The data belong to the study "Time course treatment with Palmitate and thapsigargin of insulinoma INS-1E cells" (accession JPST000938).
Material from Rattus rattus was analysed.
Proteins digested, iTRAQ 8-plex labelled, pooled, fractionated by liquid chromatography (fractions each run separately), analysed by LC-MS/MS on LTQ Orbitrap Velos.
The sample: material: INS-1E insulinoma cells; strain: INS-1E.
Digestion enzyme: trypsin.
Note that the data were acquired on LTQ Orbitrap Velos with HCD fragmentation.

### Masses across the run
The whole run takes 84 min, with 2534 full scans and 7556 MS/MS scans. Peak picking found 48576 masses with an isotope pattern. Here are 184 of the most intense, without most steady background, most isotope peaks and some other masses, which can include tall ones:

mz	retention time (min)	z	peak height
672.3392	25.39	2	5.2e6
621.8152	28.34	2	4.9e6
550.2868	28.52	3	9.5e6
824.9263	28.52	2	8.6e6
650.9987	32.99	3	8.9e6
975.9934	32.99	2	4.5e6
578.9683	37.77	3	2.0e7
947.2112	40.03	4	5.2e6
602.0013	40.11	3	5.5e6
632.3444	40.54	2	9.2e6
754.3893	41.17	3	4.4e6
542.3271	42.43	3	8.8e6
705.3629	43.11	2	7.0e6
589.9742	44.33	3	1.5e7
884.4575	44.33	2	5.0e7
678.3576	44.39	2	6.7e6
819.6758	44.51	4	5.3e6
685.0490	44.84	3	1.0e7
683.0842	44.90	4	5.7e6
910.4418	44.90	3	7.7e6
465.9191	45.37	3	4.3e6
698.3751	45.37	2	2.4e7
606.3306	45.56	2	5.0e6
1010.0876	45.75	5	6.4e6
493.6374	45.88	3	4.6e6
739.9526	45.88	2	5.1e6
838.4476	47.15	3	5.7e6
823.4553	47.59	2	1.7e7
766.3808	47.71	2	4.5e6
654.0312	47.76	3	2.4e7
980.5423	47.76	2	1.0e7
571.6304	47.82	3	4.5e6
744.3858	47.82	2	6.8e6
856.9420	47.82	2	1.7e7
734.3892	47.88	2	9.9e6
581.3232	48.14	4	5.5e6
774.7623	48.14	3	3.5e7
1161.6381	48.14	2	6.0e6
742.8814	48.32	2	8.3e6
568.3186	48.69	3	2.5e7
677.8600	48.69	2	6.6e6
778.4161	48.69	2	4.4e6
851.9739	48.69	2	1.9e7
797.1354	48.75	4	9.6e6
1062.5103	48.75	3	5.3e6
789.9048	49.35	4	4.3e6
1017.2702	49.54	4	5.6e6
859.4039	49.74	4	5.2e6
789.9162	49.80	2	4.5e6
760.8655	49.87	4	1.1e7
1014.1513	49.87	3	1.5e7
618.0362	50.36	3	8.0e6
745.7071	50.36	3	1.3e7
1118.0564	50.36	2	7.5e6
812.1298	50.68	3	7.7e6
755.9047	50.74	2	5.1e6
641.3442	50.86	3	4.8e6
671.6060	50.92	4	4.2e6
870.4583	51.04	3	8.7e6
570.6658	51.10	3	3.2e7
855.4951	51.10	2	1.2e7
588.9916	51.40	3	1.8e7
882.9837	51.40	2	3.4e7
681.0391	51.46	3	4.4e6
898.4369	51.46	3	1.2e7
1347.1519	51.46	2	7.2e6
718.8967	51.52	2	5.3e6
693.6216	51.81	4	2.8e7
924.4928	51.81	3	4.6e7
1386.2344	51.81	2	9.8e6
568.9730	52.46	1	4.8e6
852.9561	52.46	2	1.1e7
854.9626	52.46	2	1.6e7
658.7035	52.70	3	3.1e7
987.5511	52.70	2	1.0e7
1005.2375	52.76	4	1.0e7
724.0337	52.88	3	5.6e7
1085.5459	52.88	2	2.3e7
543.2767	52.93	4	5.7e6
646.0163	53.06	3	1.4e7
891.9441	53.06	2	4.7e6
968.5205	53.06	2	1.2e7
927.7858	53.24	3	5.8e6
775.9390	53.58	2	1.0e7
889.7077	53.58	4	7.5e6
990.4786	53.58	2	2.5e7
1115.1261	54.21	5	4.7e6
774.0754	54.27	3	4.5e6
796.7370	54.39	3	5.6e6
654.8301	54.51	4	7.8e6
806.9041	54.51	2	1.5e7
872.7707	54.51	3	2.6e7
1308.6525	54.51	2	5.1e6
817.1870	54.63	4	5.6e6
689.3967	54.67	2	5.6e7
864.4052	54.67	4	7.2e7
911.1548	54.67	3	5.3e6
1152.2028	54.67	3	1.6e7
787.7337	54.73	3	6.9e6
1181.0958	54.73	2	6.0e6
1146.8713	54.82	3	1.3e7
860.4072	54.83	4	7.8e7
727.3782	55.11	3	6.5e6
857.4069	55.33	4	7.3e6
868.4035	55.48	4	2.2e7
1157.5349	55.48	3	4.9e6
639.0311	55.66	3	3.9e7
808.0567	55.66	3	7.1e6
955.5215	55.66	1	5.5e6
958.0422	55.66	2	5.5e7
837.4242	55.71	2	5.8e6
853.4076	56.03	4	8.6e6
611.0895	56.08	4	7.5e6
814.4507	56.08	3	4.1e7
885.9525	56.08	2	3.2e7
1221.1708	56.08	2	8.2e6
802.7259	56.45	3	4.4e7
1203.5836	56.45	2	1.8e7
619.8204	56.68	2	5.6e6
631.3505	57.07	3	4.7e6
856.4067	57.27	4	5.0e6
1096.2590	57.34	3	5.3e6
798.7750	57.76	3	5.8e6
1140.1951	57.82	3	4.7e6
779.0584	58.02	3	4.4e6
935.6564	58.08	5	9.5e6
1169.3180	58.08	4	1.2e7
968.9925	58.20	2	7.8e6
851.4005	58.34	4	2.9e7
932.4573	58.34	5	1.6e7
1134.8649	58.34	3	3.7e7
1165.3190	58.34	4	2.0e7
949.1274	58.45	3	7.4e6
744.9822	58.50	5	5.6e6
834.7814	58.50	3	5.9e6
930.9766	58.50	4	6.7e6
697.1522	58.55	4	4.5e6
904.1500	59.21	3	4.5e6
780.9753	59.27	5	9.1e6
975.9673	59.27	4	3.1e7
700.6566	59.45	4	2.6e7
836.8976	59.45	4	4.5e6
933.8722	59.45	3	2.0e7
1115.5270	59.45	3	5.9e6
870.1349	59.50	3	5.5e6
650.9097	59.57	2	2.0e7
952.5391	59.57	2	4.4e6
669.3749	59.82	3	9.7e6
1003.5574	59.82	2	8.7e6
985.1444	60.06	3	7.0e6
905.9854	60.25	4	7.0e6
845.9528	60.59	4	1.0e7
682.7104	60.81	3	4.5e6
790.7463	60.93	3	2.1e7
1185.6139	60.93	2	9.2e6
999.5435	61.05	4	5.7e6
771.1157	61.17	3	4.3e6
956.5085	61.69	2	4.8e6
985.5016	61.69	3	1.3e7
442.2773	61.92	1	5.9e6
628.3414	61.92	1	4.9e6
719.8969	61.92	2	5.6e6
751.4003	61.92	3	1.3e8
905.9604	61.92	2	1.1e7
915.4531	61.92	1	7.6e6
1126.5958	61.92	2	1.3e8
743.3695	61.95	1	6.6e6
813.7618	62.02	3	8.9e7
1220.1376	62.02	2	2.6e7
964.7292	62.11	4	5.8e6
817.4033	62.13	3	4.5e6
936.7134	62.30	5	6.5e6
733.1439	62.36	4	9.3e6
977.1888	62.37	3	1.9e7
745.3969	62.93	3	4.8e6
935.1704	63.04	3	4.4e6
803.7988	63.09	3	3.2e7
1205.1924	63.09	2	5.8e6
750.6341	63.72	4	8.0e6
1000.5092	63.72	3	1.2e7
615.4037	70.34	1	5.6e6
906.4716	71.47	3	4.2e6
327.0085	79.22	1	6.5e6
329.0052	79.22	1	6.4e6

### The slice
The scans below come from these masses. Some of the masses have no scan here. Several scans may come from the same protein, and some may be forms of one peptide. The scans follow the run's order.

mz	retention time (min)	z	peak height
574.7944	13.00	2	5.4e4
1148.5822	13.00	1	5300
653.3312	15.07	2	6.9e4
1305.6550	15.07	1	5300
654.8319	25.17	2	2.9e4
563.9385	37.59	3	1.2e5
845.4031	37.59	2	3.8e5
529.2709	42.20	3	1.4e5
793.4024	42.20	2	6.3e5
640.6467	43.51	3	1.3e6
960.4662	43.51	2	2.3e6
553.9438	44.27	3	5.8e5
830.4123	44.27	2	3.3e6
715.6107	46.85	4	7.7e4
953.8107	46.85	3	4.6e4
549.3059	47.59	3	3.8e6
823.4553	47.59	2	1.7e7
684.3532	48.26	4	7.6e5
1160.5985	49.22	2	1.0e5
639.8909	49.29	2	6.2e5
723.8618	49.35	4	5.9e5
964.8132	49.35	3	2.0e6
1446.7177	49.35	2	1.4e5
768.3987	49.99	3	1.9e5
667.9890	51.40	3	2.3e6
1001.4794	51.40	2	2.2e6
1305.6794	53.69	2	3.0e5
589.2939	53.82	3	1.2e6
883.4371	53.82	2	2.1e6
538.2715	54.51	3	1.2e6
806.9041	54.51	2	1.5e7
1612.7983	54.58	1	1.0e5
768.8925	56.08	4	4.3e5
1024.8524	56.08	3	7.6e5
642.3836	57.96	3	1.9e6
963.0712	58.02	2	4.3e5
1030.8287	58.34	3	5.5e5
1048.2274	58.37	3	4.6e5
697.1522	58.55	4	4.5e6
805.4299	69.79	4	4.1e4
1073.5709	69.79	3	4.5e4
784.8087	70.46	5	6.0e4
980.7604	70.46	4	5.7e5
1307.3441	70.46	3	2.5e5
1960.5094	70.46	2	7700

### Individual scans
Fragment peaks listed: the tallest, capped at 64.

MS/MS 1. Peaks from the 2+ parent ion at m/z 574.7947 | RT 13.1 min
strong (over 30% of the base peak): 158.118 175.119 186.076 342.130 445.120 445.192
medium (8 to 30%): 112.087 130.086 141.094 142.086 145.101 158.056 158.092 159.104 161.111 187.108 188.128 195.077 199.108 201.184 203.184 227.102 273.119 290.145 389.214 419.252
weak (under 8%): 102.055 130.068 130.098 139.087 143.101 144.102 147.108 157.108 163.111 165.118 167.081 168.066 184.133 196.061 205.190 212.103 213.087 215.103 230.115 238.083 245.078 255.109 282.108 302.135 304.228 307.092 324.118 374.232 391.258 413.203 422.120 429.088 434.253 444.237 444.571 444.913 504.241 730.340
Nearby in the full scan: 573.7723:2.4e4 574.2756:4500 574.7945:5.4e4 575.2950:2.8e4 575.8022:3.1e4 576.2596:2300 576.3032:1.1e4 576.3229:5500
Best candidate: [iTRAQ8plex]-NPEDVDR
Match confidence: very high
Assigned peaks: 102.055 imm. E | 112.087 imm. R-NH3 | 157.108 y1-H2O | 158.092 y1-NH3 | 175.119 y1 | 273.119 y2-NH3 | 290.145 y2 | 324.118 int PED-H2O | 342.130 int PED | 389.214 y3 | 391.258 a1 | 419.252 b1 | 504.241 y4 | 730.340 y6

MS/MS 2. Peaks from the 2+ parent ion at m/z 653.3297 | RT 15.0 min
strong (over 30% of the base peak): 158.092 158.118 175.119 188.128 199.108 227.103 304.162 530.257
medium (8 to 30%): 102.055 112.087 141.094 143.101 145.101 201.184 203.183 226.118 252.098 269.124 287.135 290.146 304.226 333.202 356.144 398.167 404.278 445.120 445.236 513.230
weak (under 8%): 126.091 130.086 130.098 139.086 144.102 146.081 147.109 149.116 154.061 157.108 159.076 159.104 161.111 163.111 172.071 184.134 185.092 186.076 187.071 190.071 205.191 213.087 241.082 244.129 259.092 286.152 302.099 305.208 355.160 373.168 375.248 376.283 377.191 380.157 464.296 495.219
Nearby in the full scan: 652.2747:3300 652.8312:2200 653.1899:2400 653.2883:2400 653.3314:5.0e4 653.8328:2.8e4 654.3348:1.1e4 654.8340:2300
Best candidate: [iTRAQ8plex]-VAGEDPEER
Match confidence: very high
Assigned peaks: 102.055 imm. E | 112.087 imm. R-NH3 | 157.108 y1-H2O | 158.092 y1-NH3 | 175.119 y1 | 286.152 y2-H2O | 287.135 y2-NH3 | 302.099 int GED | 304.162 y2 | 305.208 whole tag | 356.144 int PEE | 376.283 a1 | 404.278 b1 | 513.230 y4-NH3 | 530.257 y4

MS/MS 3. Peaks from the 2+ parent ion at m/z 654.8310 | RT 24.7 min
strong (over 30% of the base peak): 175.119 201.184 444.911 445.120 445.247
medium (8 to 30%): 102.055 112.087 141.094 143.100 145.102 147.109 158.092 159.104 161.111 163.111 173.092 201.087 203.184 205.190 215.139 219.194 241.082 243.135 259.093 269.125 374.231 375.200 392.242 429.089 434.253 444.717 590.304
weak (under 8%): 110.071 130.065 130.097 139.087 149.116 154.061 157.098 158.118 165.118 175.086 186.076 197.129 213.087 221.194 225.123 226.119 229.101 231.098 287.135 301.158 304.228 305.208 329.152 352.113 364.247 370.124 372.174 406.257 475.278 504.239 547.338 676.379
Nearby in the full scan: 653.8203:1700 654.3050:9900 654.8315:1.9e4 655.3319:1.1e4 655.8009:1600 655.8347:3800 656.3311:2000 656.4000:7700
Best candidate: [iTRAQ8plex]-EIEEEAER
Match confidence: very high
Assigned peaks: 102.055 imm. E | 112.087 imm. R-NH3 | 158.092 y1-NH3 | 175.119 y1 | 287.135 y2-NH3 | 305.208 whole tag | 375.200 y3 | 406.257 a1 | 434.253 b1 | 504.239 y4 | 547.338 b2 | 676.379 b3

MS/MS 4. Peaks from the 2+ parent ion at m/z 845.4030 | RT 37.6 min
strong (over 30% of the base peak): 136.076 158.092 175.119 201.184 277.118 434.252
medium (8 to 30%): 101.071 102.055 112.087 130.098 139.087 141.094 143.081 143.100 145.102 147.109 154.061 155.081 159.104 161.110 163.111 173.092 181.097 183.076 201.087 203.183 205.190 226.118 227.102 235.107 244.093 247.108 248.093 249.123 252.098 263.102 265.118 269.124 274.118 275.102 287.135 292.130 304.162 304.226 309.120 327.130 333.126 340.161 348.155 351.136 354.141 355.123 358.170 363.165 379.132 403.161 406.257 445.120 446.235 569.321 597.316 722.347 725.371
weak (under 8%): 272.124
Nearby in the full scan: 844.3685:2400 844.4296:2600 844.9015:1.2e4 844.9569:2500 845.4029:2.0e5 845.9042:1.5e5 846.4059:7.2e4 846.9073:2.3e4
Best candidate: [iTRAQ8plex]-EYQAGDFEAAER
Match confidence: very high
Assigned peaks: 101.071 imm. Q | 102.055 imm. E | 112.087 imm. R-NH3 | 136.076 imm. Y | 158.092 y1-NH3 | 175.119 y1 | 244.093 int AGD | 272.124 int EAA | 287.135 y2-NH3 | 304.162 y2 | 348.155 int FEA | 358.170 y3-NH3 | 363.165 int YQA | 406.257 a1 | 434.252 b1 | 446.235 y4 | 569.321 a2 | 597.316 b2 | 722.347 y6 | 725.371 b3

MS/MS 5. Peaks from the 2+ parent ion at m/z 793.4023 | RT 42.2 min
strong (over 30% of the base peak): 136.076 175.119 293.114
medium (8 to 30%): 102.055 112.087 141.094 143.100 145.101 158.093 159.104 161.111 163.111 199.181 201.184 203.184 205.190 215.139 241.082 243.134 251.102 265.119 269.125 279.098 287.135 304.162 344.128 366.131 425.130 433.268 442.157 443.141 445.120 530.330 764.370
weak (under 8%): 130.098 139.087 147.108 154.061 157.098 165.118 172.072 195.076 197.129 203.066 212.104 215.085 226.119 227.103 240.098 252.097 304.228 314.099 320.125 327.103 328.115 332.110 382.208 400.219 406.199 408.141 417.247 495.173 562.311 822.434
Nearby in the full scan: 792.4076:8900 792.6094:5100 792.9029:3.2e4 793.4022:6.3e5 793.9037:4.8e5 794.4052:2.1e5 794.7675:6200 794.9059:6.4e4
Best candidate: [iTRAQ8plex]-QESDYEILER
Match confidence: very high
Assigned peaks: 102.055 imm. E | 112.087 imm. R-NH3 | 136.076 imm. Y | 158.093 y1-NH3 | 175.119 y1 | 287.135 y2-NH3 | 304.162 y2 | 314.099 int ESD-H2O | 332.110 int ESD | 366.131 int SDY | 400.219 y3-NH3 | 406.199 int YEI | 408.141 int DYE | 417.247 y3 | 433.268 b1 | 495.173 int ESDY | 530.330 y4 | 562.311 b2 | 764.370 b4 | 822.434 y6

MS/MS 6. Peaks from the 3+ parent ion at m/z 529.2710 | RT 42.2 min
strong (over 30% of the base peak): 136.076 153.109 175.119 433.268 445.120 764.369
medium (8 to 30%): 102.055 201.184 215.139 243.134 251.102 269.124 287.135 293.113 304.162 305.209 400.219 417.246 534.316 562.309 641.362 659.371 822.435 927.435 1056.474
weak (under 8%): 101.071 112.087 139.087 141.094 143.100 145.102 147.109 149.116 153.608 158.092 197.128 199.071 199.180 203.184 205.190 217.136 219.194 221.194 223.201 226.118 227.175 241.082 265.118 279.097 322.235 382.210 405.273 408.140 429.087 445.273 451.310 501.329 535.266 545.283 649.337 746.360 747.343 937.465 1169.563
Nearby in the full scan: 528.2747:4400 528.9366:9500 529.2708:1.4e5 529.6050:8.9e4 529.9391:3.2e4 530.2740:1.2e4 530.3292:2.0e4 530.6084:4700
The same neutral mass as scan 5, in a different charge state and at about the same time. The peaks in common include that scan's b1, b2, b4, y1, y2, y3 and y6.
Best candidate: [iTRAQ8plex]-QESDYEILER
Match confidence: very high
Assigned peaks: 101.071 imm. Q | 102.055 imm. E | 112.087 imm. R-NH3 | 136.076 imm. Y | 158.092 y1-NH3 | 175.119 y1 | 199.180 int IL-CO | 215.139 int EI-CO | 227.175 int IL | 243.134 int EI | 251.102 int DY-CO | 265.118 int YE-CO | 279.097 int DY | 287.135 y2-NH3 | 293.113 int YE | 304.162 y2 | 305.209 whole tag | 400.219 y3-NH3 | 405.273 a1 | 408.140 int DYE | 417.246 y3 | 433.268 b1 | 534.316 a2 | 545.283 b2-NH3 | 562.309 b2 | 641.362 y5-H2O | 649.337 b3 | 659.371 y5 | 746.360 b4-H2O | 747.343 b4-NH3 | 764.369 b4 | 822.435 y6 | 927.435 b5 | 937.465 y7 | 1056.474 b6 | 1169.563 b7

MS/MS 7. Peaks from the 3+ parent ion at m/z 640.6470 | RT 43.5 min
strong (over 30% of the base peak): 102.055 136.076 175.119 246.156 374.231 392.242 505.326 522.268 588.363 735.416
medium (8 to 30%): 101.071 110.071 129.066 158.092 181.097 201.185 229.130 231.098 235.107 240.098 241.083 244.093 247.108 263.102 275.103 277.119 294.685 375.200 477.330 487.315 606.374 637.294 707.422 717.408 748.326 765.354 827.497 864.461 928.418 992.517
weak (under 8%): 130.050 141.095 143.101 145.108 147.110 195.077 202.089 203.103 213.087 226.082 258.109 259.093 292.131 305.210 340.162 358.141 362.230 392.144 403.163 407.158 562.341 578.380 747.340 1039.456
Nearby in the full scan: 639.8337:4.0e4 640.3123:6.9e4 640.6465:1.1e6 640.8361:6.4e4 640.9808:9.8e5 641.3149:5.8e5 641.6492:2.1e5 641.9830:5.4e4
Best candidate: [iTRAQ8plex]-SLTEEQYQDFEAR
Match confidence: very high
Assigned peaks: 101.071 imm. Q | 102.055 imm. E | 136.076 imm. Y | 158.092 y1-NH3 | 175.119 y1 | 203.103 int TE-CO | 213.087 int TE-H2O | 229.130 y2-NH3 | 231.098 int TE | 235.107 int DF-CO | 240.098 int EQ-H2O | 241.083 int EE-H2O | 244.093 int QD | 246.156 y2 | 258.109 int EQ | 259.093 int EE | 263.102 int DF | 277.119 int FE | 292.131 int QY | 305.210 whole tag | 375.200 y3 | 392.144 int DFE | 392.242 b1 | 407.158 int YQD | 477.330 a2 | 487.315 b2-H2O | 505.326 b2 | 522.268 y4 | 578.380 a3 | 588.363 b3-H2O | 606.374 b3 | 637.294 y5 | 707.422 a4 | 717.408 b4-H2O | 735.416 b4 | 747.340 y6-H2O | 748.326 y6-NH3 | 765.354 y6 | 864.461 b5 | 928.418 y7 | 992.517 b6 | 1039.456 y8-NH3

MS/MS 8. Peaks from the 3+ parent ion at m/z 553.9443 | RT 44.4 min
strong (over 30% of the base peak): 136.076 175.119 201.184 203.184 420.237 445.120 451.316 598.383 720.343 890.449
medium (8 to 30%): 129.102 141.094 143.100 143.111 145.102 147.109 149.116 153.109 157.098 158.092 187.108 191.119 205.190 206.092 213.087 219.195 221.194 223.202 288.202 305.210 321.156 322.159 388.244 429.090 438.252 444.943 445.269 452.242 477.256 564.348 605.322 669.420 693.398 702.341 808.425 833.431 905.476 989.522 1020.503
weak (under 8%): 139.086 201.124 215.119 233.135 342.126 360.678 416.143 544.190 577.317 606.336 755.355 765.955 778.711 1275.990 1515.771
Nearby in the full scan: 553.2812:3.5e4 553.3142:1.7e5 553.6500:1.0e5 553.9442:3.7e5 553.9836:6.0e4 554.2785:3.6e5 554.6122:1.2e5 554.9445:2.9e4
Best candidate: [iTRAQ8plex]-M[Oxidation]TSDPDEYLLR
Match confidence: very high
Assigned peaks: 136.076 imm. Y | 158.092 y1-NH3 | 175.119 y1 | 288.202 y2 | 305.210 whole tag | 452.242 b1 | 564.348 y4 | 693.398 y5 | 755.355 b4 | 808.425 y6 | 905.476 y7 | 1020.503 y8

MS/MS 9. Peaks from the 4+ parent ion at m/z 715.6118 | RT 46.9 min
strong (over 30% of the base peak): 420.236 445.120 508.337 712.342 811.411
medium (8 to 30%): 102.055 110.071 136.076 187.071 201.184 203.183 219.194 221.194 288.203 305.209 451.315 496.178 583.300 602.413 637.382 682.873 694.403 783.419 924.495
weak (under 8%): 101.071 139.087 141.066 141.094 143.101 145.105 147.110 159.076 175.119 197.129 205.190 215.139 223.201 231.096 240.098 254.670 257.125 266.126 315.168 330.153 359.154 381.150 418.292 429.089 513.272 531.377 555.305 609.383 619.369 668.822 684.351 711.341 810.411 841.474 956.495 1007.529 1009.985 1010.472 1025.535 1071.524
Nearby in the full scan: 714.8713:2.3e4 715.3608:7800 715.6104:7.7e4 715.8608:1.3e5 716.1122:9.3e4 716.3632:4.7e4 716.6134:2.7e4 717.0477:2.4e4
Best candidate: [iTRAQ8plex]-DYEVITEQQIHQDDFGEGK[iTRAQ8plex]
Match confidence: very high
Assigned peaks: 101.071 imm. Q | 102.055 imm. E | 110.071 imm. H | 136.076 imm. Y | 159.076 int GE-CO | 187.071 int GE | 197.129 int IT-H2O | 215.139 int IT | 231.096 int TE | 254.670 y2 2+ | 257.125 int QQ | 266.126 int HQ | 305.209 whole tag | 359.154 int TEQ | 381.150 int HQD | 420.236 b1 | 451.315 y1 | 496.178 int HQDD | 508.337 y2 | 555.305 a2 | 583.300 b2 | 619.369 y3-H2O | 637.382 y3 | 668.822 y9 2+ | 684.351 a3 | 694.403 y4 | 711.341 precursor-NH3 4+ | 712.342 b3 | 783.419 a4 | 811.411 b4 | 841.474 y5 | 924.495 b5 | 956.495 y6 | 1007.529 b6-H2O | 1009.985 b14 2+ | 1010.472 b14 2+ isotope | 1025.535 b6 | 1071.524 y7

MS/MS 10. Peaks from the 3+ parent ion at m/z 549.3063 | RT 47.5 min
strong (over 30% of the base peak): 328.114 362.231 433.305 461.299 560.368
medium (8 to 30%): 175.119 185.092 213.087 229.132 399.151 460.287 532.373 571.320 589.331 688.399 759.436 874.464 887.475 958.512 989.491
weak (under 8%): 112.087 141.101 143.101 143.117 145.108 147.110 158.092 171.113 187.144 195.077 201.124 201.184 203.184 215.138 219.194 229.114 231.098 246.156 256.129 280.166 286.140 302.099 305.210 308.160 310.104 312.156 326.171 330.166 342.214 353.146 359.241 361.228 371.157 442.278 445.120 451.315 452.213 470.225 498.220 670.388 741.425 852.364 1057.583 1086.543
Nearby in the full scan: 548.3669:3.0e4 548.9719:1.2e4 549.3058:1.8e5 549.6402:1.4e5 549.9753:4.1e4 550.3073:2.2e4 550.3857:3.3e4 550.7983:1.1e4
Best candidate: [iTRAQ8plex]-GVVPDDAVETLAR
Match confidence: very high
Assigned peaks: 112.087 imm. R-NH3 | 143.117 int AV-CO | 158.092 y1-NH3 | 171.113 int AV | 175.119 y1 | 185.092 int PD-CO | 187.144 int TL-CO | 201.124 int VE-CO | 213.087 int PD | 215.138 int TL | 229.114 int VE | 229.132 y2-NH3 | 231.098 int ET | 246.156 y2 | 286.140 int DAV | 302.099 int DDA | 305.210 whole tag | 312.156 int VPD | 328.114 int PDD | 330.166 int VET | 342.214 y3-NH3 | 359.241 y3 | 362.231 b1 | 399.151 int PDDA | 433.305 a2 | 442.278 y4-H2O | 460.287 y4 | 461.299 b2 | 498.220 int PDDAV | 532.373 a3 | 560.368 b3 | 571.320 y5-H2O | 589.331 y5 | 670.388 y6-H2O | 688.399 y6 | 741.425 y7-H2O | 759.436 y7 | 874.464 y8 | 887.475 b6 | 958.512 b7 | 989.491 y9 | 1057.583 b8 | 1086.543 y10

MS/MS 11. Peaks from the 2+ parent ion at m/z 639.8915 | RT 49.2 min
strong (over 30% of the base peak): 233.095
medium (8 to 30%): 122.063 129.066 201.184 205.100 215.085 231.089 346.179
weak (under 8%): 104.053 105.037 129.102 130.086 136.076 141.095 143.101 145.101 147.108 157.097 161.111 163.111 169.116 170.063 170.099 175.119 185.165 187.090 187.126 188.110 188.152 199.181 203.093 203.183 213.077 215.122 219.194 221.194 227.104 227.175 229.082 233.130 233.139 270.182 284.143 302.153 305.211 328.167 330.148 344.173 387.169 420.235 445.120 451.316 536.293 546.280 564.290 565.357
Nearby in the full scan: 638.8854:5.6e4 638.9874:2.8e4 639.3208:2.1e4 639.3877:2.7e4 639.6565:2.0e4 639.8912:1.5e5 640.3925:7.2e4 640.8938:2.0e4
Best candidate: unidentified

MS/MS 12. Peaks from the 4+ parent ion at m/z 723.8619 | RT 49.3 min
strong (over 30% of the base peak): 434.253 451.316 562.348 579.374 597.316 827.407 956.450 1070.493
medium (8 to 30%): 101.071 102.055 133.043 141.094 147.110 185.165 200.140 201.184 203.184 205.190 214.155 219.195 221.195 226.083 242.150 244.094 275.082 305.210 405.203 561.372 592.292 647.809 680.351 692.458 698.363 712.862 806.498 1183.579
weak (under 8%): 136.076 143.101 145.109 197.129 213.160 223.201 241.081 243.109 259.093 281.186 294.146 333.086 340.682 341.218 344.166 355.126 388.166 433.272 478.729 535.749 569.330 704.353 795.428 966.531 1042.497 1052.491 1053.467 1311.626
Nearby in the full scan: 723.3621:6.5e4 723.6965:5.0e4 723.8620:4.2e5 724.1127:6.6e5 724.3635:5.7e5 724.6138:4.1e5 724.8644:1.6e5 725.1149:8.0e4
Best candidate: [iTRAQ8plex]-EYTEENIQLVADGC[Carbamidomethyl]C[Carbamidomethyl]NLQK[iTRAQ8plex]
Match confidence: very high
Assigned peaks: 101.071 imm. Q | 102.055 imm. E | 133.043 imm. C(cam) | 136.076 imm. Y | 185.165 int LV-CO | 213.160 int LV | 214.155 int IQ-CO | 226.083 int EN-H2O | 241.081 int EE-H2O | 242.150 int IQ | 244.094 int EN | 259.093 int EE | 275.082 int C[Carbamidomethyl]N | 305.210 whole tag | 333.086 int DGC[Carbamidomethyl] | 341.218 int QLV | 388.166 int C[Carbamidomethyl]NL | 434.253 b1 | 451.316 y1 | 561.372 y2-H2O | 562.348 y2-NH3 | 579.374 y2 | 592.292 y7 2+ | 597.316 b2 | 680.351 b3-H2O | 692.458 y3 | 698.363 b3 | 806.498 y4 | 827.407 b4 | 956.450 b5 | 966.531 y5 | 1042.497 a6 | 1053.467 b6-NH3 | 1070.493 b6 | 1183.579 b7 | 1311.626 b8

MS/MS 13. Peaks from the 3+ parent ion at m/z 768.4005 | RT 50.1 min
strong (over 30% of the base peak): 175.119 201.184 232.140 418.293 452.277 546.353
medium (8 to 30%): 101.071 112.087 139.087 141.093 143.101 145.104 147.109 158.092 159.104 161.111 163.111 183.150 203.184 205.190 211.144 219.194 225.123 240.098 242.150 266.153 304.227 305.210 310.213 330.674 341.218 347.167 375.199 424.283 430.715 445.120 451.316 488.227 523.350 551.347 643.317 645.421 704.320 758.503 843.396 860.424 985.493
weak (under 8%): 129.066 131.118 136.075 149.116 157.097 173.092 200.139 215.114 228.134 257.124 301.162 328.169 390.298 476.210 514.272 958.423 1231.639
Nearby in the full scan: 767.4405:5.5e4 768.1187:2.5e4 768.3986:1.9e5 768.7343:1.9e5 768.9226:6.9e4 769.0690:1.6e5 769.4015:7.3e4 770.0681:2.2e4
Best candidate: [iTRAQ8plex]-IQVLQQQADDAEERAER
Match confidence: very high
Assigned peaks: 101.071 imm. Q | 112.087 imm. R-NH3 | 158.092 y1-NH3 | 175.119 y1 | 266.153 y4 2+ | 305.210 whole tag | 330.674 y5 2+ | 341.218 int QVL | 375.199 y3 | 390.298 a1 | 418.293 b1 | 430.715 y7 2+ | 488.227 y8 2+ | 514.272 y4-NH3 | 546.353 b2 | 643.317 y5-NH3 | 645.421 b3 | 758.503 b4 | 843.396 y7-NH3 | 860.424 y7 | 958.423 y8-NH3

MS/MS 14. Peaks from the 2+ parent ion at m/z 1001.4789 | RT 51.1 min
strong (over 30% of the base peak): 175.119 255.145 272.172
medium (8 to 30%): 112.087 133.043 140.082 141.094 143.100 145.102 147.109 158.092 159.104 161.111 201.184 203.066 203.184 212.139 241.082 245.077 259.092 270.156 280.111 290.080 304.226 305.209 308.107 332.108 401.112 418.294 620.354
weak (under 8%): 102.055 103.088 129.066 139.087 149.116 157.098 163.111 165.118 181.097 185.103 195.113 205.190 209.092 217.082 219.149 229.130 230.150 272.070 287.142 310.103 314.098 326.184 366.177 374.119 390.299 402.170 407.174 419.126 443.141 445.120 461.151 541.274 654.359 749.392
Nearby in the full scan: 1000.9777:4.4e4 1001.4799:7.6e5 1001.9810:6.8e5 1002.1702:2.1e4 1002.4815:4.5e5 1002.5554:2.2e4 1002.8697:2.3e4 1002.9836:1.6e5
Best candidate: [iTRAQ8plex]-ISDEEC[Carbamidomethyl]FVLGM[Oxidation]EPR
Match confidence: high
Assigned peaks: 102.055 imm. E | 112.087 imm. R-NH3 | 133.043 imm. C(cam) | 158.092 y1-NH3 | 175.119 y1 | 255.145 y2-NH3 | 272.172 y2 | 305.209 whole tag | 314.098 int SDE-H2O | 332.108 int SDE | 374.119 int DEE | 390.299 a1 | 401.112 int EEC[Carbamidomethyl]-H2O | 407.174 int C[Carbamidomethyl]FV | 418.294 b1 | 419.126 int EEC[Carbamidomethyl] | 461.151 int SDEE | 541.274 y5-CH4SO | 620.354 b3 | 654.359 y6-CH4SO | 749.392 b4

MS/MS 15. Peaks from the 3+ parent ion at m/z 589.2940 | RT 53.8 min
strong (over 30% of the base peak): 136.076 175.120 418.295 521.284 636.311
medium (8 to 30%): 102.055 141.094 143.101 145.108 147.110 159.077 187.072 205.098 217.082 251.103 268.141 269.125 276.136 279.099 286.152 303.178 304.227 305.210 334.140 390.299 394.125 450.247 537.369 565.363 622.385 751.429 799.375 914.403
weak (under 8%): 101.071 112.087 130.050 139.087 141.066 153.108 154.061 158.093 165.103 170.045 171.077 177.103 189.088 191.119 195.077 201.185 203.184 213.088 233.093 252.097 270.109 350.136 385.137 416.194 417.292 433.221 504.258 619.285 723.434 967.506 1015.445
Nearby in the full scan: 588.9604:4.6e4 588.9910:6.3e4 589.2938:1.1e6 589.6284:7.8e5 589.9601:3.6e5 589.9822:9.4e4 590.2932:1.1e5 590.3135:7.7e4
Best candidate: [iTRAQ8plex]-LFGETDYDAFQR
Match confidence: very high
Assigned peaks: 101.071 imm. Q | 102.055 imm. E | 112.087 imm. R-NH3 | 136.076 imm. Y | 158.093 y1-NH3 | 159.077 int GE-CO | 175.120 y1 | 177.103 int FG-CO | 187.072 int GE | 189.088 int TD-CO | 205.098 int FG | 217.082 int TD | 251.103 int DY-CO | 276.136 int FQ | 279.099 int DY | 286.152 y2-NH3 | 303.178 y2 | 305.210 whole tag | 334.140 int FGE | 350.136 int YDA | 390.299 a1 | 394.125 int DYD | 418.295 b1 | 433.221 y3-NH3 | 450.247 y3 | 504.258 y4-NH3 | 521.284 y4 | 537.369 a2 | 565.363 b2 | 619.285 y5-NH3 | 622.385 b3 | 636.311 y5 | 723.434 a4 | 751.429 b4 | 799.375 y6 | 914.403 y7 | 967.506 b6 | 1015.445 y8

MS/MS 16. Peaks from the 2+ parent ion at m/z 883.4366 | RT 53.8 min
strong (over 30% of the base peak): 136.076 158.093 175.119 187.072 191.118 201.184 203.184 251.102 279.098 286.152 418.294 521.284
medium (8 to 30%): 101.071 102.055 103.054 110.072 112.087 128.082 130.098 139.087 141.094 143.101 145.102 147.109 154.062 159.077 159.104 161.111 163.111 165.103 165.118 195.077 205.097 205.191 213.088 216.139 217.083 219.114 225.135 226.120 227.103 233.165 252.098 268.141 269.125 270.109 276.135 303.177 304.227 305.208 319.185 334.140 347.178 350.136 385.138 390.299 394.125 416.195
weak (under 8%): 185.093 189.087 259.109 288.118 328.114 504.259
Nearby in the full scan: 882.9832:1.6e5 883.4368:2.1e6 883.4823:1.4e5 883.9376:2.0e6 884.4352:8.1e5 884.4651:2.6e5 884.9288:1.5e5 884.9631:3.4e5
Same neutral mass as scan 15, in a different charge state and at about the same time. Recurring here: that scan's b1, y1, y2 and y4.
Best candidate: [iTRAQ8plex]-LFGETDYDAFQR
Match confidence: high
Assigned peaks: 101.071 imm. Q | 102.055 imm. E | 112.087 imm. R-NH3 | 136.076 imm. Y | 158.093 y1-NH3 | 175.119 y1 | 270.109 int GET-H2O | 286.152 y2-NH3 | 288.118 int GET | 303.177 y2 | 305.208 whole tag | 334.140 int FGE | 350.136 int YDA | 390.299 a1 | 394.125 int DYD | 418.294 b1 | 504.259 y4-NH3 | 521.284 y4

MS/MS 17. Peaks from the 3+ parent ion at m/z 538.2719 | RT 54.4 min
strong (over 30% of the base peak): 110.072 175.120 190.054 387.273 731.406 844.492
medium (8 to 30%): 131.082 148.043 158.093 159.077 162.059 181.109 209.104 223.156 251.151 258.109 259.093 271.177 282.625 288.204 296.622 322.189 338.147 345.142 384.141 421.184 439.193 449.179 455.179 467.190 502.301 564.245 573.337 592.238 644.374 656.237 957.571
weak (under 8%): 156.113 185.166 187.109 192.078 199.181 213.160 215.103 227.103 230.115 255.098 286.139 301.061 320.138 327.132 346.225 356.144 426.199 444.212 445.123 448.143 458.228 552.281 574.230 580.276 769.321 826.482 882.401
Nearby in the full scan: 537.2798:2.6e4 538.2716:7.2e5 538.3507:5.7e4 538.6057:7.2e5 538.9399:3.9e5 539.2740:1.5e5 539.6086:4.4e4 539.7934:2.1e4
Best candidate: [Acetyl]-M[Oxidation]EEAHLLSAADVLR
Match confidence: very high
Assigned peaks: 110.072 imm. H | 131.082 int SA-CO | 158.093 y1-NH3 | 159.077 int SA | 162.059 a1 | 175.120 y1 | 181.109 int AH-CO | 185.166 int VL-CO | 187.109 int DV-CO | 190.054 b1 | 209.104 int AH | 213.160 int VL | 215.103 int DV | 223.156 int HL-CO | 230.115 int SAA | 251.151 int HL | 255.098 b2-CH4SO | 258.109 int AAD | 259.093 int EE | 271.177 y2-NH3 | 286.139 int ADV | 288.204 y2 | 320.138 int EAH-H2O | 322.189 int AHL | 338.147 int EAH | 345.142 int SAAD | 384.141 b3-CH4SO | 387.273 y3 | 448.143 b3 | 455.179 b4-CH4SO | 467.190 int EEAH | 502.301 y4 | 573.337 y5 | 592.238 b5-CH4SO | 644.374 y6 | 656.237 b5 | 731.406 y7 | 769.321 b6 | 826.482 y8-H2O | 844.492 y8 | 882.401 b7 | 957.571 y9

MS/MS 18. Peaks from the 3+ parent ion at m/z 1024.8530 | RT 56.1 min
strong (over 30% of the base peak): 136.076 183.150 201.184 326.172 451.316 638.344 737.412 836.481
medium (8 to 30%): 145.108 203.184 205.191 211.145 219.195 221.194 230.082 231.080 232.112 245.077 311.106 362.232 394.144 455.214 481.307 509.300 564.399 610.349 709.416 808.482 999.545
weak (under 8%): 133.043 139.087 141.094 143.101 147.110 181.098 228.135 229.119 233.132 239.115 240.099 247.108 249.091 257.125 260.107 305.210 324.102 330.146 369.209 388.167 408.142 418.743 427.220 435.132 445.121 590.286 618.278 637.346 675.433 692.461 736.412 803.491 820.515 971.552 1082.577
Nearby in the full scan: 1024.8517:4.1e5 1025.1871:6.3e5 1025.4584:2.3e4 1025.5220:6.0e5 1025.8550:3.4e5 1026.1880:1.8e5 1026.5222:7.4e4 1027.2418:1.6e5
Best candidate: [iTRAQ8plex]-GFEVVYM[Oxidation]TEPIDEYC[Carbamidomethyl]VQQLK[iTRAQ8plex]
Match confidence: very high
Assigned peaks: 133.043 imm. C(cam) | 136.076 imm. Y | 183.150 int PI-CO | 211.145 int PI | 228.135 int VQ | 229.119 int EV | 231.080 int M[Oxidation]T-H2O | 232.112 int C[Carbamidomethyl]V-CO | 245.077 int DE | 249.091 int M[Oxidation]T | 257.125 int QQ | 260.107 int C[Carbamidomethyl]V | 305.210 whole tag | 311.106 int YM[Oxidation] | 324.102 int YC[Carbamidomethyl] | 326.172 int PID | 362.232 b1 | 388.167 int C[Carbamidomethyl]VQ | 408.142 int DEY | 451.316 y1 | 455.214 int EPID | 481.307 a2 | 509.300 b2 | 564.399 y2 | 610.349 a3 | 618.278 int PIDEY | 638.344 b3 | 675.433 y3-NH3 | 692.461 y3 | 709.416 a4 | 737.412 b4 | 803.491 y4-NH3 | 808.482 a5 | 820.515 y4 | 836.481 b5 | 971.552 a6 | 999.545 b6 | 1082.577 b7-CH4SO

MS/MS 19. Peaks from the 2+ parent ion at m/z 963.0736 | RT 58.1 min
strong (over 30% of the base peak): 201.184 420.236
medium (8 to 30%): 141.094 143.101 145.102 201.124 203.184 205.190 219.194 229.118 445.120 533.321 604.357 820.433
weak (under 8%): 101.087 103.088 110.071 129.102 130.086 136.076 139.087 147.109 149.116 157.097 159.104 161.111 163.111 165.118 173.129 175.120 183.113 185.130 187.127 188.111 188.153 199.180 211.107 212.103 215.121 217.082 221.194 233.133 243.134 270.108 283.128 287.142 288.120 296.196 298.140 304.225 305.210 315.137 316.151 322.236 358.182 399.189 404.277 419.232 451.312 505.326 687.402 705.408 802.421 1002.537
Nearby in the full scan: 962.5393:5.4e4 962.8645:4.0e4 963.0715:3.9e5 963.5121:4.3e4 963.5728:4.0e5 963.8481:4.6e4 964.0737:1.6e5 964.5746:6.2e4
Best candidate: [iTRAQ8plex]-DLATDLSLIEVK[iTRAQ8plex]
Match confidence: very high
Assigned peaks: 270.108 int ATD-H2O | 288.120 int ATD | 298.140 int DLS-H2O | 305.210 whole tag | 316.151 int DLS | 420.236 b1 | 451.312 y1 | 505.326 a2 | 533.321 b2 | 604.357 b3 | 687.402 b4-H2O | 705.408 b4 | 802.421 b5-H2O | 820.433 b5 | 1002.537 b7-H2O

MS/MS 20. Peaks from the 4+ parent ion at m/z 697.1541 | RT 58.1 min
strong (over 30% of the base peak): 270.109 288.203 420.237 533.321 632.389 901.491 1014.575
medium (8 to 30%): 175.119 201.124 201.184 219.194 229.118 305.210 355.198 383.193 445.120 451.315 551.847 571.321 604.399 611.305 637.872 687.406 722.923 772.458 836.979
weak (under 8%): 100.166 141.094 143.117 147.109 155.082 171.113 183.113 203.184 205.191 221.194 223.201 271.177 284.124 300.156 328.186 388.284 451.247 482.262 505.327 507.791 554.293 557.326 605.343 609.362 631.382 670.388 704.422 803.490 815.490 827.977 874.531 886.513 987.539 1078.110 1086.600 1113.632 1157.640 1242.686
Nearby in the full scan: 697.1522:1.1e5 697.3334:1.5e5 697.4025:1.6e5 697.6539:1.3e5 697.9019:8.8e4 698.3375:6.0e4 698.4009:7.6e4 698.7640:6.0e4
Best candidate: [iTRAQ8plex]-DIVPGDIVEVAVGDK[iTRAQ8plex]VPADLR
Match confidence: low
Lower-ranked matches: [iTRAQ8plex]-DIVPGDIVEVAVGDK[iTRAQ8plex]VPADIR - low
Leucine and isoleucine cannot be told apart here.
Assigned peaks (first sequence): 143.117 int VA-CO | 155.082 int PG | 171.113 int VA | 175.119 y1 | 201.124 int DI-CO | 229.118 int DI | 270.109 int PGD | 271.177 y2-NH3 | 284.124 int PAD | 288.203 y2 | 300.156 int EVA | 305.210 whole tag | 328.186 int DIV | 383.193 int PGDI | 420.237 b1 | 482.262 int PGDIV | 505.327 a2 | 533.321 b2 | 551.847 y7 2+ | 554.293 y5-NH3 | 571.321 y5 | 604.399 a3 | 609.362 y8 2+ | 611.305 int PGDIVE | 632.389 b3 | 637.872 y9 2+ | 670.388 y6 | 687.406 y10 2+ | 704.422 int VGDK[iTRAQ8plex] | 722.923 y11 2+ | 772.458 y12 2+ | 827.977 y13-H2O 2+ | 836.979 y13 2+ | 886.513 y14 2+ | 901.491 b6 | 1014.575 b7 | 1113.632 b8 | 1242.686 b9

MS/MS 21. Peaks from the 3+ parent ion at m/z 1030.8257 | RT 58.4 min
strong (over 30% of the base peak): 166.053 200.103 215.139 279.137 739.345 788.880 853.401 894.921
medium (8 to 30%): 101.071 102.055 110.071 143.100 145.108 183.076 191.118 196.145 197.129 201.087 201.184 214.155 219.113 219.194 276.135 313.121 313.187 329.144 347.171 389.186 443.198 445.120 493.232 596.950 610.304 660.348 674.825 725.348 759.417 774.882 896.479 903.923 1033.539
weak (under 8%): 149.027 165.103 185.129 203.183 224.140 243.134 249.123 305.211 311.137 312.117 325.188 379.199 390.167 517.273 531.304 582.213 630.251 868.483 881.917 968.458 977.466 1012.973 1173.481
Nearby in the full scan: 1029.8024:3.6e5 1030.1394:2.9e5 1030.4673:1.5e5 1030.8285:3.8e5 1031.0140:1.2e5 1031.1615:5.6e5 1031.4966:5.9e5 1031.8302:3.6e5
Best candidate: [iTRAQ8plex]-PEEVHHGEEEVETFAFQAEIAQLM[Oxidation]
Match confidence: very high
Assigned peaks: 101.071 imm. Q | 102.055 imm. E | 110.071 imm. H | 166.053 y1 | 183.076 int AE-H2O | 185.129 int IA | 191.118 int FA-CO | 200.103 int QA | 201.087 int AE | 215.139 y2-CH4SO | 219.113 int FA | 243.134 int EI | 249.123 int TF | 276.135 int FQ | 279.137 y2 | 305.211 whole tag | 311.137 int QAE-H2O | 313.187 int IAQ | 329.144 int QAE | 347.171 int AFQ | 389.186 y3-H2O | 390.167 y3-NH3 | 517.273 b6 2+ | 531.304 b2 | 610.304 b8 2+ | 660.348 b3 | 674.825 b9 2+ | 739.345 b10 2+ | 759.417 b4 | 788.880 b11 2+ | 853.401 b12 2+ | 868.483 a5 | 894.921 b13-H2O 2+ | 896.479 b5 | 903.923 b13 2+ | 968.458 b14-H2O 2+ | 977.466 b14 2+ | 1012.973 b15 2+ | 1033.539 b6

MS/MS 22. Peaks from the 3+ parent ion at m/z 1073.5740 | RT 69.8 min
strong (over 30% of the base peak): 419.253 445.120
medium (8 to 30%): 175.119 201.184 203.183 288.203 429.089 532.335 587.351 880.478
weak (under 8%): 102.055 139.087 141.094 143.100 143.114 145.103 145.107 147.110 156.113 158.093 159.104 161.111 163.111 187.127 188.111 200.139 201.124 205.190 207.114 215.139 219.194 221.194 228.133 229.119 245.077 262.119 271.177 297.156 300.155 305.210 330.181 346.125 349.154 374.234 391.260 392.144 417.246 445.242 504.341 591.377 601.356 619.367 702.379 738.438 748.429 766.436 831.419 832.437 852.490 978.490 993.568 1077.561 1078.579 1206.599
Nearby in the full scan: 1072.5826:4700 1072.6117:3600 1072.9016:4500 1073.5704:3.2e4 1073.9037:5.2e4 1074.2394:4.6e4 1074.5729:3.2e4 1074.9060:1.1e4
Best candidate: [iTRAQ8plex]-NLSFNITEDELK[iTRAQ8plex]EVFEDAVEIR
Match confidence: very high
Assigned peaks: 102.055 imm. E | 158.093 y1-NH3 | 175.119 y1 | 200.139 int NI-CO | 201.124 int LS | 215.139 int IT | 228.133 int NI | 229.119 int EV | 245.077 int ED | 262.119 int FN | 271.177 y2-NH3 | 288.203 y2 | 300.155 int AVE | 305.210 whole tag | 346.125 int TED | 349.154 int SFN | 391.260 a1 | 392.144 int FED | 417.246 y3 | 419.253 b1 | 504.341 a2 | 532.335 b2 | 587.351 y5 | 591.377 a3 | 601.356 b3-H2O | 619.367 b3 | 702.379 y6 | 738.438 a4 | 748.429 b4-H2O | 766.436 b4 | 831.419 y7 | 852.490 a5 | 880.478 b5 | 978.490 y8 | 993.568 b6 | 1077.561 y9 | 1078.579 y9 isotope | 1206.599 y10

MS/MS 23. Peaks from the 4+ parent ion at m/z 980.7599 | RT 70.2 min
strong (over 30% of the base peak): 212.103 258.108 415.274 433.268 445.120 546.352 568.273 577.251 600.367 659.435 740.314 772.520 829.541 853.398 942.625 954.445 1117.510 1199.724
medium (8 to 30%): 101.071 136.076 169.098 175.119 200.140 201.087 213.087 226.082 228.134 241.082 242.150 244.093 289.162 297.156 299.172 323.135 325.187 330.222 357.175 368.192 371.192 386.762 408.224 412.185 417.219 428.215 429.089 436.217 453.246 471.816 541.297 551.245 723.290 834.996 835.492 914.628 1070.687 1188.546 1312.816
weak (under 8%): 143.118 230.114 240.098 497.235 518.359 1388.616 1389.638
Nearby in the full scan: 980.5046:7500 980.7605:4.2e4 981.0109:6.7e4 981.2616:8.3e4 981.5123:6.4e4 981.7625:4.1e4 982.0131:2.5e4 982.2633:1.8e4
Best candidate: [iTRAQ8plex]-QILLGIQELLNEPNIQDPAQAEAYTIYC[Carbamidomethyl]QNR
Match confidence: very high
Assigned peaks: 101.071 imm. Q | 136.076 imm. Y | 169.098 int PA | 175.119 y1 | 200.140 int LN-CO | 201.087 int AE | 212.103 int PN | 213.087 int DP | 226.082 int NE-H2O | 228.134 int LN | 230.114 int QE-CO | 240.098 int QE-H2O | 242.150 int IQ | 244.093 int NE | 258.108 int QE | 289.162 y2 | 297.156 int PAQ | 299.172 int GIQ | 325.187 int PNI | 357.175 int LNE | 368.192 int PAQA | 371.192 int IQE | 412.185 int QDPA | 417.219 y3 | 428.215 int GIQE | 433.268 b1 | 453.246 int PNIQ | 497.235 int PAQAE | 518.359 a2 | 546.352 b2 | 568.273 int PNIQD | 577.251 y4 | 659.435 b3 | 723.290 y5-NH3 | 740.314 y5 | 772.520 b4 | 829.541 b5 | 853.398 y6 | 914.628 a6 | 942.625 b6 | 954.445 y7 | 1070.687 b7 | 1117.510 y8 | 1188.546 y9 | 1199.724 b8 | 1312.816 b9 | 1388.616 y11 | 1389.638 y11 isotope

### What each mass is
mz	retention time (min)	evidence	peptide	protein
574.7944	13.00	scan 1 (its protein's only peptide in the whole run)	[iTRAQ8plex]-NPEDVDR	Csnk1e (rests on one peptide)
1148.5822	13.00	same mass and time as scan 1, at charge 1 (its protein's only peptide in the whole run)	[iTRAQ8plex]-NPEDVDR	Csnk1e (rests on one peptide)
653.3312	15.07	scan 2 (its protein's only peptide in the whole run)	[iTRAQ8plex]-VAGEDPEER	Nbas (rests on one peptide)
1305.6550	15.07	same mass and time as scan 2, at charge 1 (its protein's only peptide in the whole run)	[iTRAQ8plex]-VAGEDPEER	Nbas (rests on one peptide)
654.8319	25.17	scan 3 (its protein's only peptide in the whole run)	[iTRAQ8plex]-EIEEEAER	Incenp (rests on one peptide)
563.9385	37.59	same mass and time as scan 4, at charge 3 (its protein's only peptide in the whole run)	[iTRAQ8plex]-EYQAGDFEAAER	Ogt (rests on one peptide)
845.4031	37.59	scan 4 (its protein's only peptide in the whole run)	[iTRAQ8plex]-EYQAGDFEAAER	Ogt (rests on one peptide)
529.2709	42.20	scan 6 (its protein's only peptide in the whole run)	[iTRAQ8plex]-QESDYEILER	Iars1 (rests on one peptide)
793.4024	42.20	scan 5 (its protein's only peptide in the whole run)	[iTRAQ8plex]-QESDYEILER	Iars1 (rests on one peptide)
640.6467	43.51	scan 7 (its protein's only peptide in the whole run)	[iTRAQ8plex]-SLTEEQYQDFEAR	Atp9a (rests on one peptide)
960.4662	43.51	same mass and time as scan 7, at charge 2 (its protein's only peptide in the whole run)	[iTRAQ8plex]-SLTEEQYQDFEAR	Atp9a (rests on one peptide)
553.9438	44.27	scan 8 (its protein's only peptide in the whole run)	[iTRAQ8plex]-M[Oxidation]TSDPDEYLLR	Zc3hav1 (rests on one peptide)
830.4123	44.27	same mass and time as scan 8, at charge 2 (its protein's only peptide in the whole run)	[iTRAQ8plex]-M[Oxidation]TSDPDEYLLR	Zc3hav1 (rests on one peptide)
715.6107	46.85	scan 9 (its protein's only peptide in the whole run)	[iTRAQ8plex]-DYEVITEQQIHQDDFGEGK[iTRAQ8plex]	Elp1 (rests on one peptide)
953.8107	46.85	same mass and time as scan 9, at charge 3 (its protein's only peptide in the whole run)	[iTRAQ8plex]-DYEVITEQQIHQDDFGEGK[iTRAQ8plex]	Elp1 (rests on one peptide)
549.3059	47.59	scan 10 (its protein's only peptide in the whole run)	[iTRAQ8plex]-GVVPDDAVETLAR	Cast (rests on one peptide)
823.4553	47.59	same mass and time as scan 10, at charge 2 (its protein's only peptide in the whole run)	[iTRAQ8plex]-GVVPDDAVETLAR	Cast (rests on one peptide)
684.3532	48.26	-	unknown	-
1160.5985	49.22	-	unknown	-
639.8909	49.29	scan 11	unknown	-
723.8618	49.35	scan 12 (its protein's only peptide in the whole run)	[iTRAQ8plex]-EYTEENIQLVADGC[Carbamidomethyl]C[Carbamidomethyl]NLQK[iTRAQ8plex]	Mthfd1l (rests on one peptide)
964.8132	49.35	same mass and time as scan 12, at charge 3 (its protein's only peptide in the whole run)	[iTRAQ8plex]-EYTEENIQLVADGC[Carbamidomethyl]C[Carbamidomethyl]NLQK[iTRAQ8plex]	Mthfd1l (rests on one peptide)
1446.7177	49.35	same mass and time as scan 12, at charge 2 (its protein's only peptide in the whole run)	[iTRAQ8plex]-EYTEENIQLVADGC[Carbamidomethyl]C[Carbamidomethyl]NLQK[iTRAQ8plex]	Mthfd1l (rests on one peptide)
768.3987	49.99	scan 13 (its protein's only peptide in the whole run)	[iTRAQ8plex]-IQVLQQQADDAEERAER	Tpm3 (rests on one peptide)
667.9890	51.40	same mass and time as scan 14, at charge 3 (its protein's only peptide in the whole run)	[iTRAQ8plex]-ISDEEC[Carbamidomethyl]FVLGM[Oxidation]EPR	Polr2a (rests on one peptide)
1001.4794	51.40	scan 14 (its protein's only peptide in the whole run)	[iTRAQ8plex]-ISDEEC[Carbamidomethyl]FVLGM[Oxidation]EPR	Polr2a (rests on one peptide)
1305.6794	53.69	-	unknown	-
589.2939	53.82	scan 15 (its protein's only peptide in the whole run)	[iTRAQ8plex]-LFGETDYDAFQR	Prpf18 (rests on one peptide)
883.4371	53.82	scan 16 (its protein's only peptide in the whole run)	[iTRAQ8plex]-LFGETDYDAFQR	Prpf18 (rests on one peptide)
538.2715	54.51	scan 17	[Acetyl]-M[Oxidation]EEAHLLSAADVLR	Atp2a3
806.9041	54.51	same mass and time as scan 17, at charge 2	[Acetyl]-M[Oxidation]EEAHLLSAADVLR	Atp2a3
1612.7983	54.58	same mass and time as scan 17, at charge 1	[Acetyl]-M[Oxidation]EEAHLLSAADVLR	Atp2a3
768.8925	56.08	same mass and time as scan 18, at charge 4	[iTRAQ8plex]-GFEVVYM[Oxidation]TEPIDEYC[Carbamidomethyl]VQQLK[iTRAQ8plex]	Hsp90ab1
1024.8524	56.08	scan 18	[iTRAQ8plex]-GFEVVYM[Oxidation]TEPIDEYC[Carbamidomethyl]VQQLK[iTRAQ8plex]	Hsp90ab1
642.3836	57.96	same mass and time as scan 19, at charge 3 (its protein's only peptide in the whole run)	[iTRAQ8plex]-DLATDLSLIEVK[iTRAQ8plex]	Map2 (rests on one peptide)
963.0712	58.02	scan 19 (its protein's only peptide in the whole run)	[iTRAQ8plex]-DLATDLSLIEVK[iTRAQ8plex]	Map2 (rests on one peptide)
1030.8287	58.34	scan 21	[iTRAQ8plex]-PEEVHHGEEEVETFAFQAEIAQLM[Oxidation]	Hsp90ab1
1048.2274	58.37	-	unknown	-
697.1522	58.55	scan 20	[iTRAQ8plex]-DIVPGDIVEVAVGDK[iTRAQ8plex]VPADLR (I or L uncertain)	Atp2a3 (or a close relative)
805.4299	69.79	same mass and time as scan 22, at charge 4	[iTRAQ8plex]-NLSFNITEDELK[iTRAQ8plex]EVFEDAVEIR	Ncl
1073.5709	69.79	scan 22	[iTRAQ8plex]-NLSFNITEDELK[iTRAQ8plex]EVFEDAVEIR	Ncl
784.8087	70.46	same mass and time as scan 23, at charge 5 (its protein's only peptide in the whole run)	[iTRAQ8plex]-QILLGIQELLNEPNIQDPAQAEAYTIYC[Carbamidomethyl]QNR	Ube2i (rests on one peptide)
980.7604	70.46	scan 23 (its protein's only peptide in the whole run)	[iTRAQ8plex]-QILLGIQELLNEPNIQDPAQAEAYTIYC[Carbamidomethyl]QNR	Ube2i (rests on one peptide)
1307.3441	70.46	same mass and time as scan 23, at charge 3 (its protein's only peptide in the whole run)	[iTRAQ8plex]-QILLGIQELLNEPNIQDPAQAEAYTIYC[Carbamidomethyl]QNR	Ube2i (rests on one peptide)
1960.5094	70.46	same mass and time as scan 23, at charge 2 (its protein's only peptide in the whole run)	[iTRAQ8plex]-QILLGIQELLNEPNIQDPAQAEAYTIYC[Carbamidomethyl]QNR	Ube2i (rests on one peptide)

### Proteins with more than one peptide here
- Scans 17 and 20: 2 peptides of Sarcoplasmic/endoplasmic reticulum calcium ATPase 3 (Atp2a3, P18596, Rattus norvegicus). These scans cover residues 1-14 and 144-164 of its 999 residues. 1 of the peptides could also come from a close relative.
- Scans 18 and 21: 2 peptides of Heat shock protein HSP 90-beta (Hsp90ab1, P34058, Rattus norvegicus). These scans cover residues 2-25 and 507-526 of its 724 residues.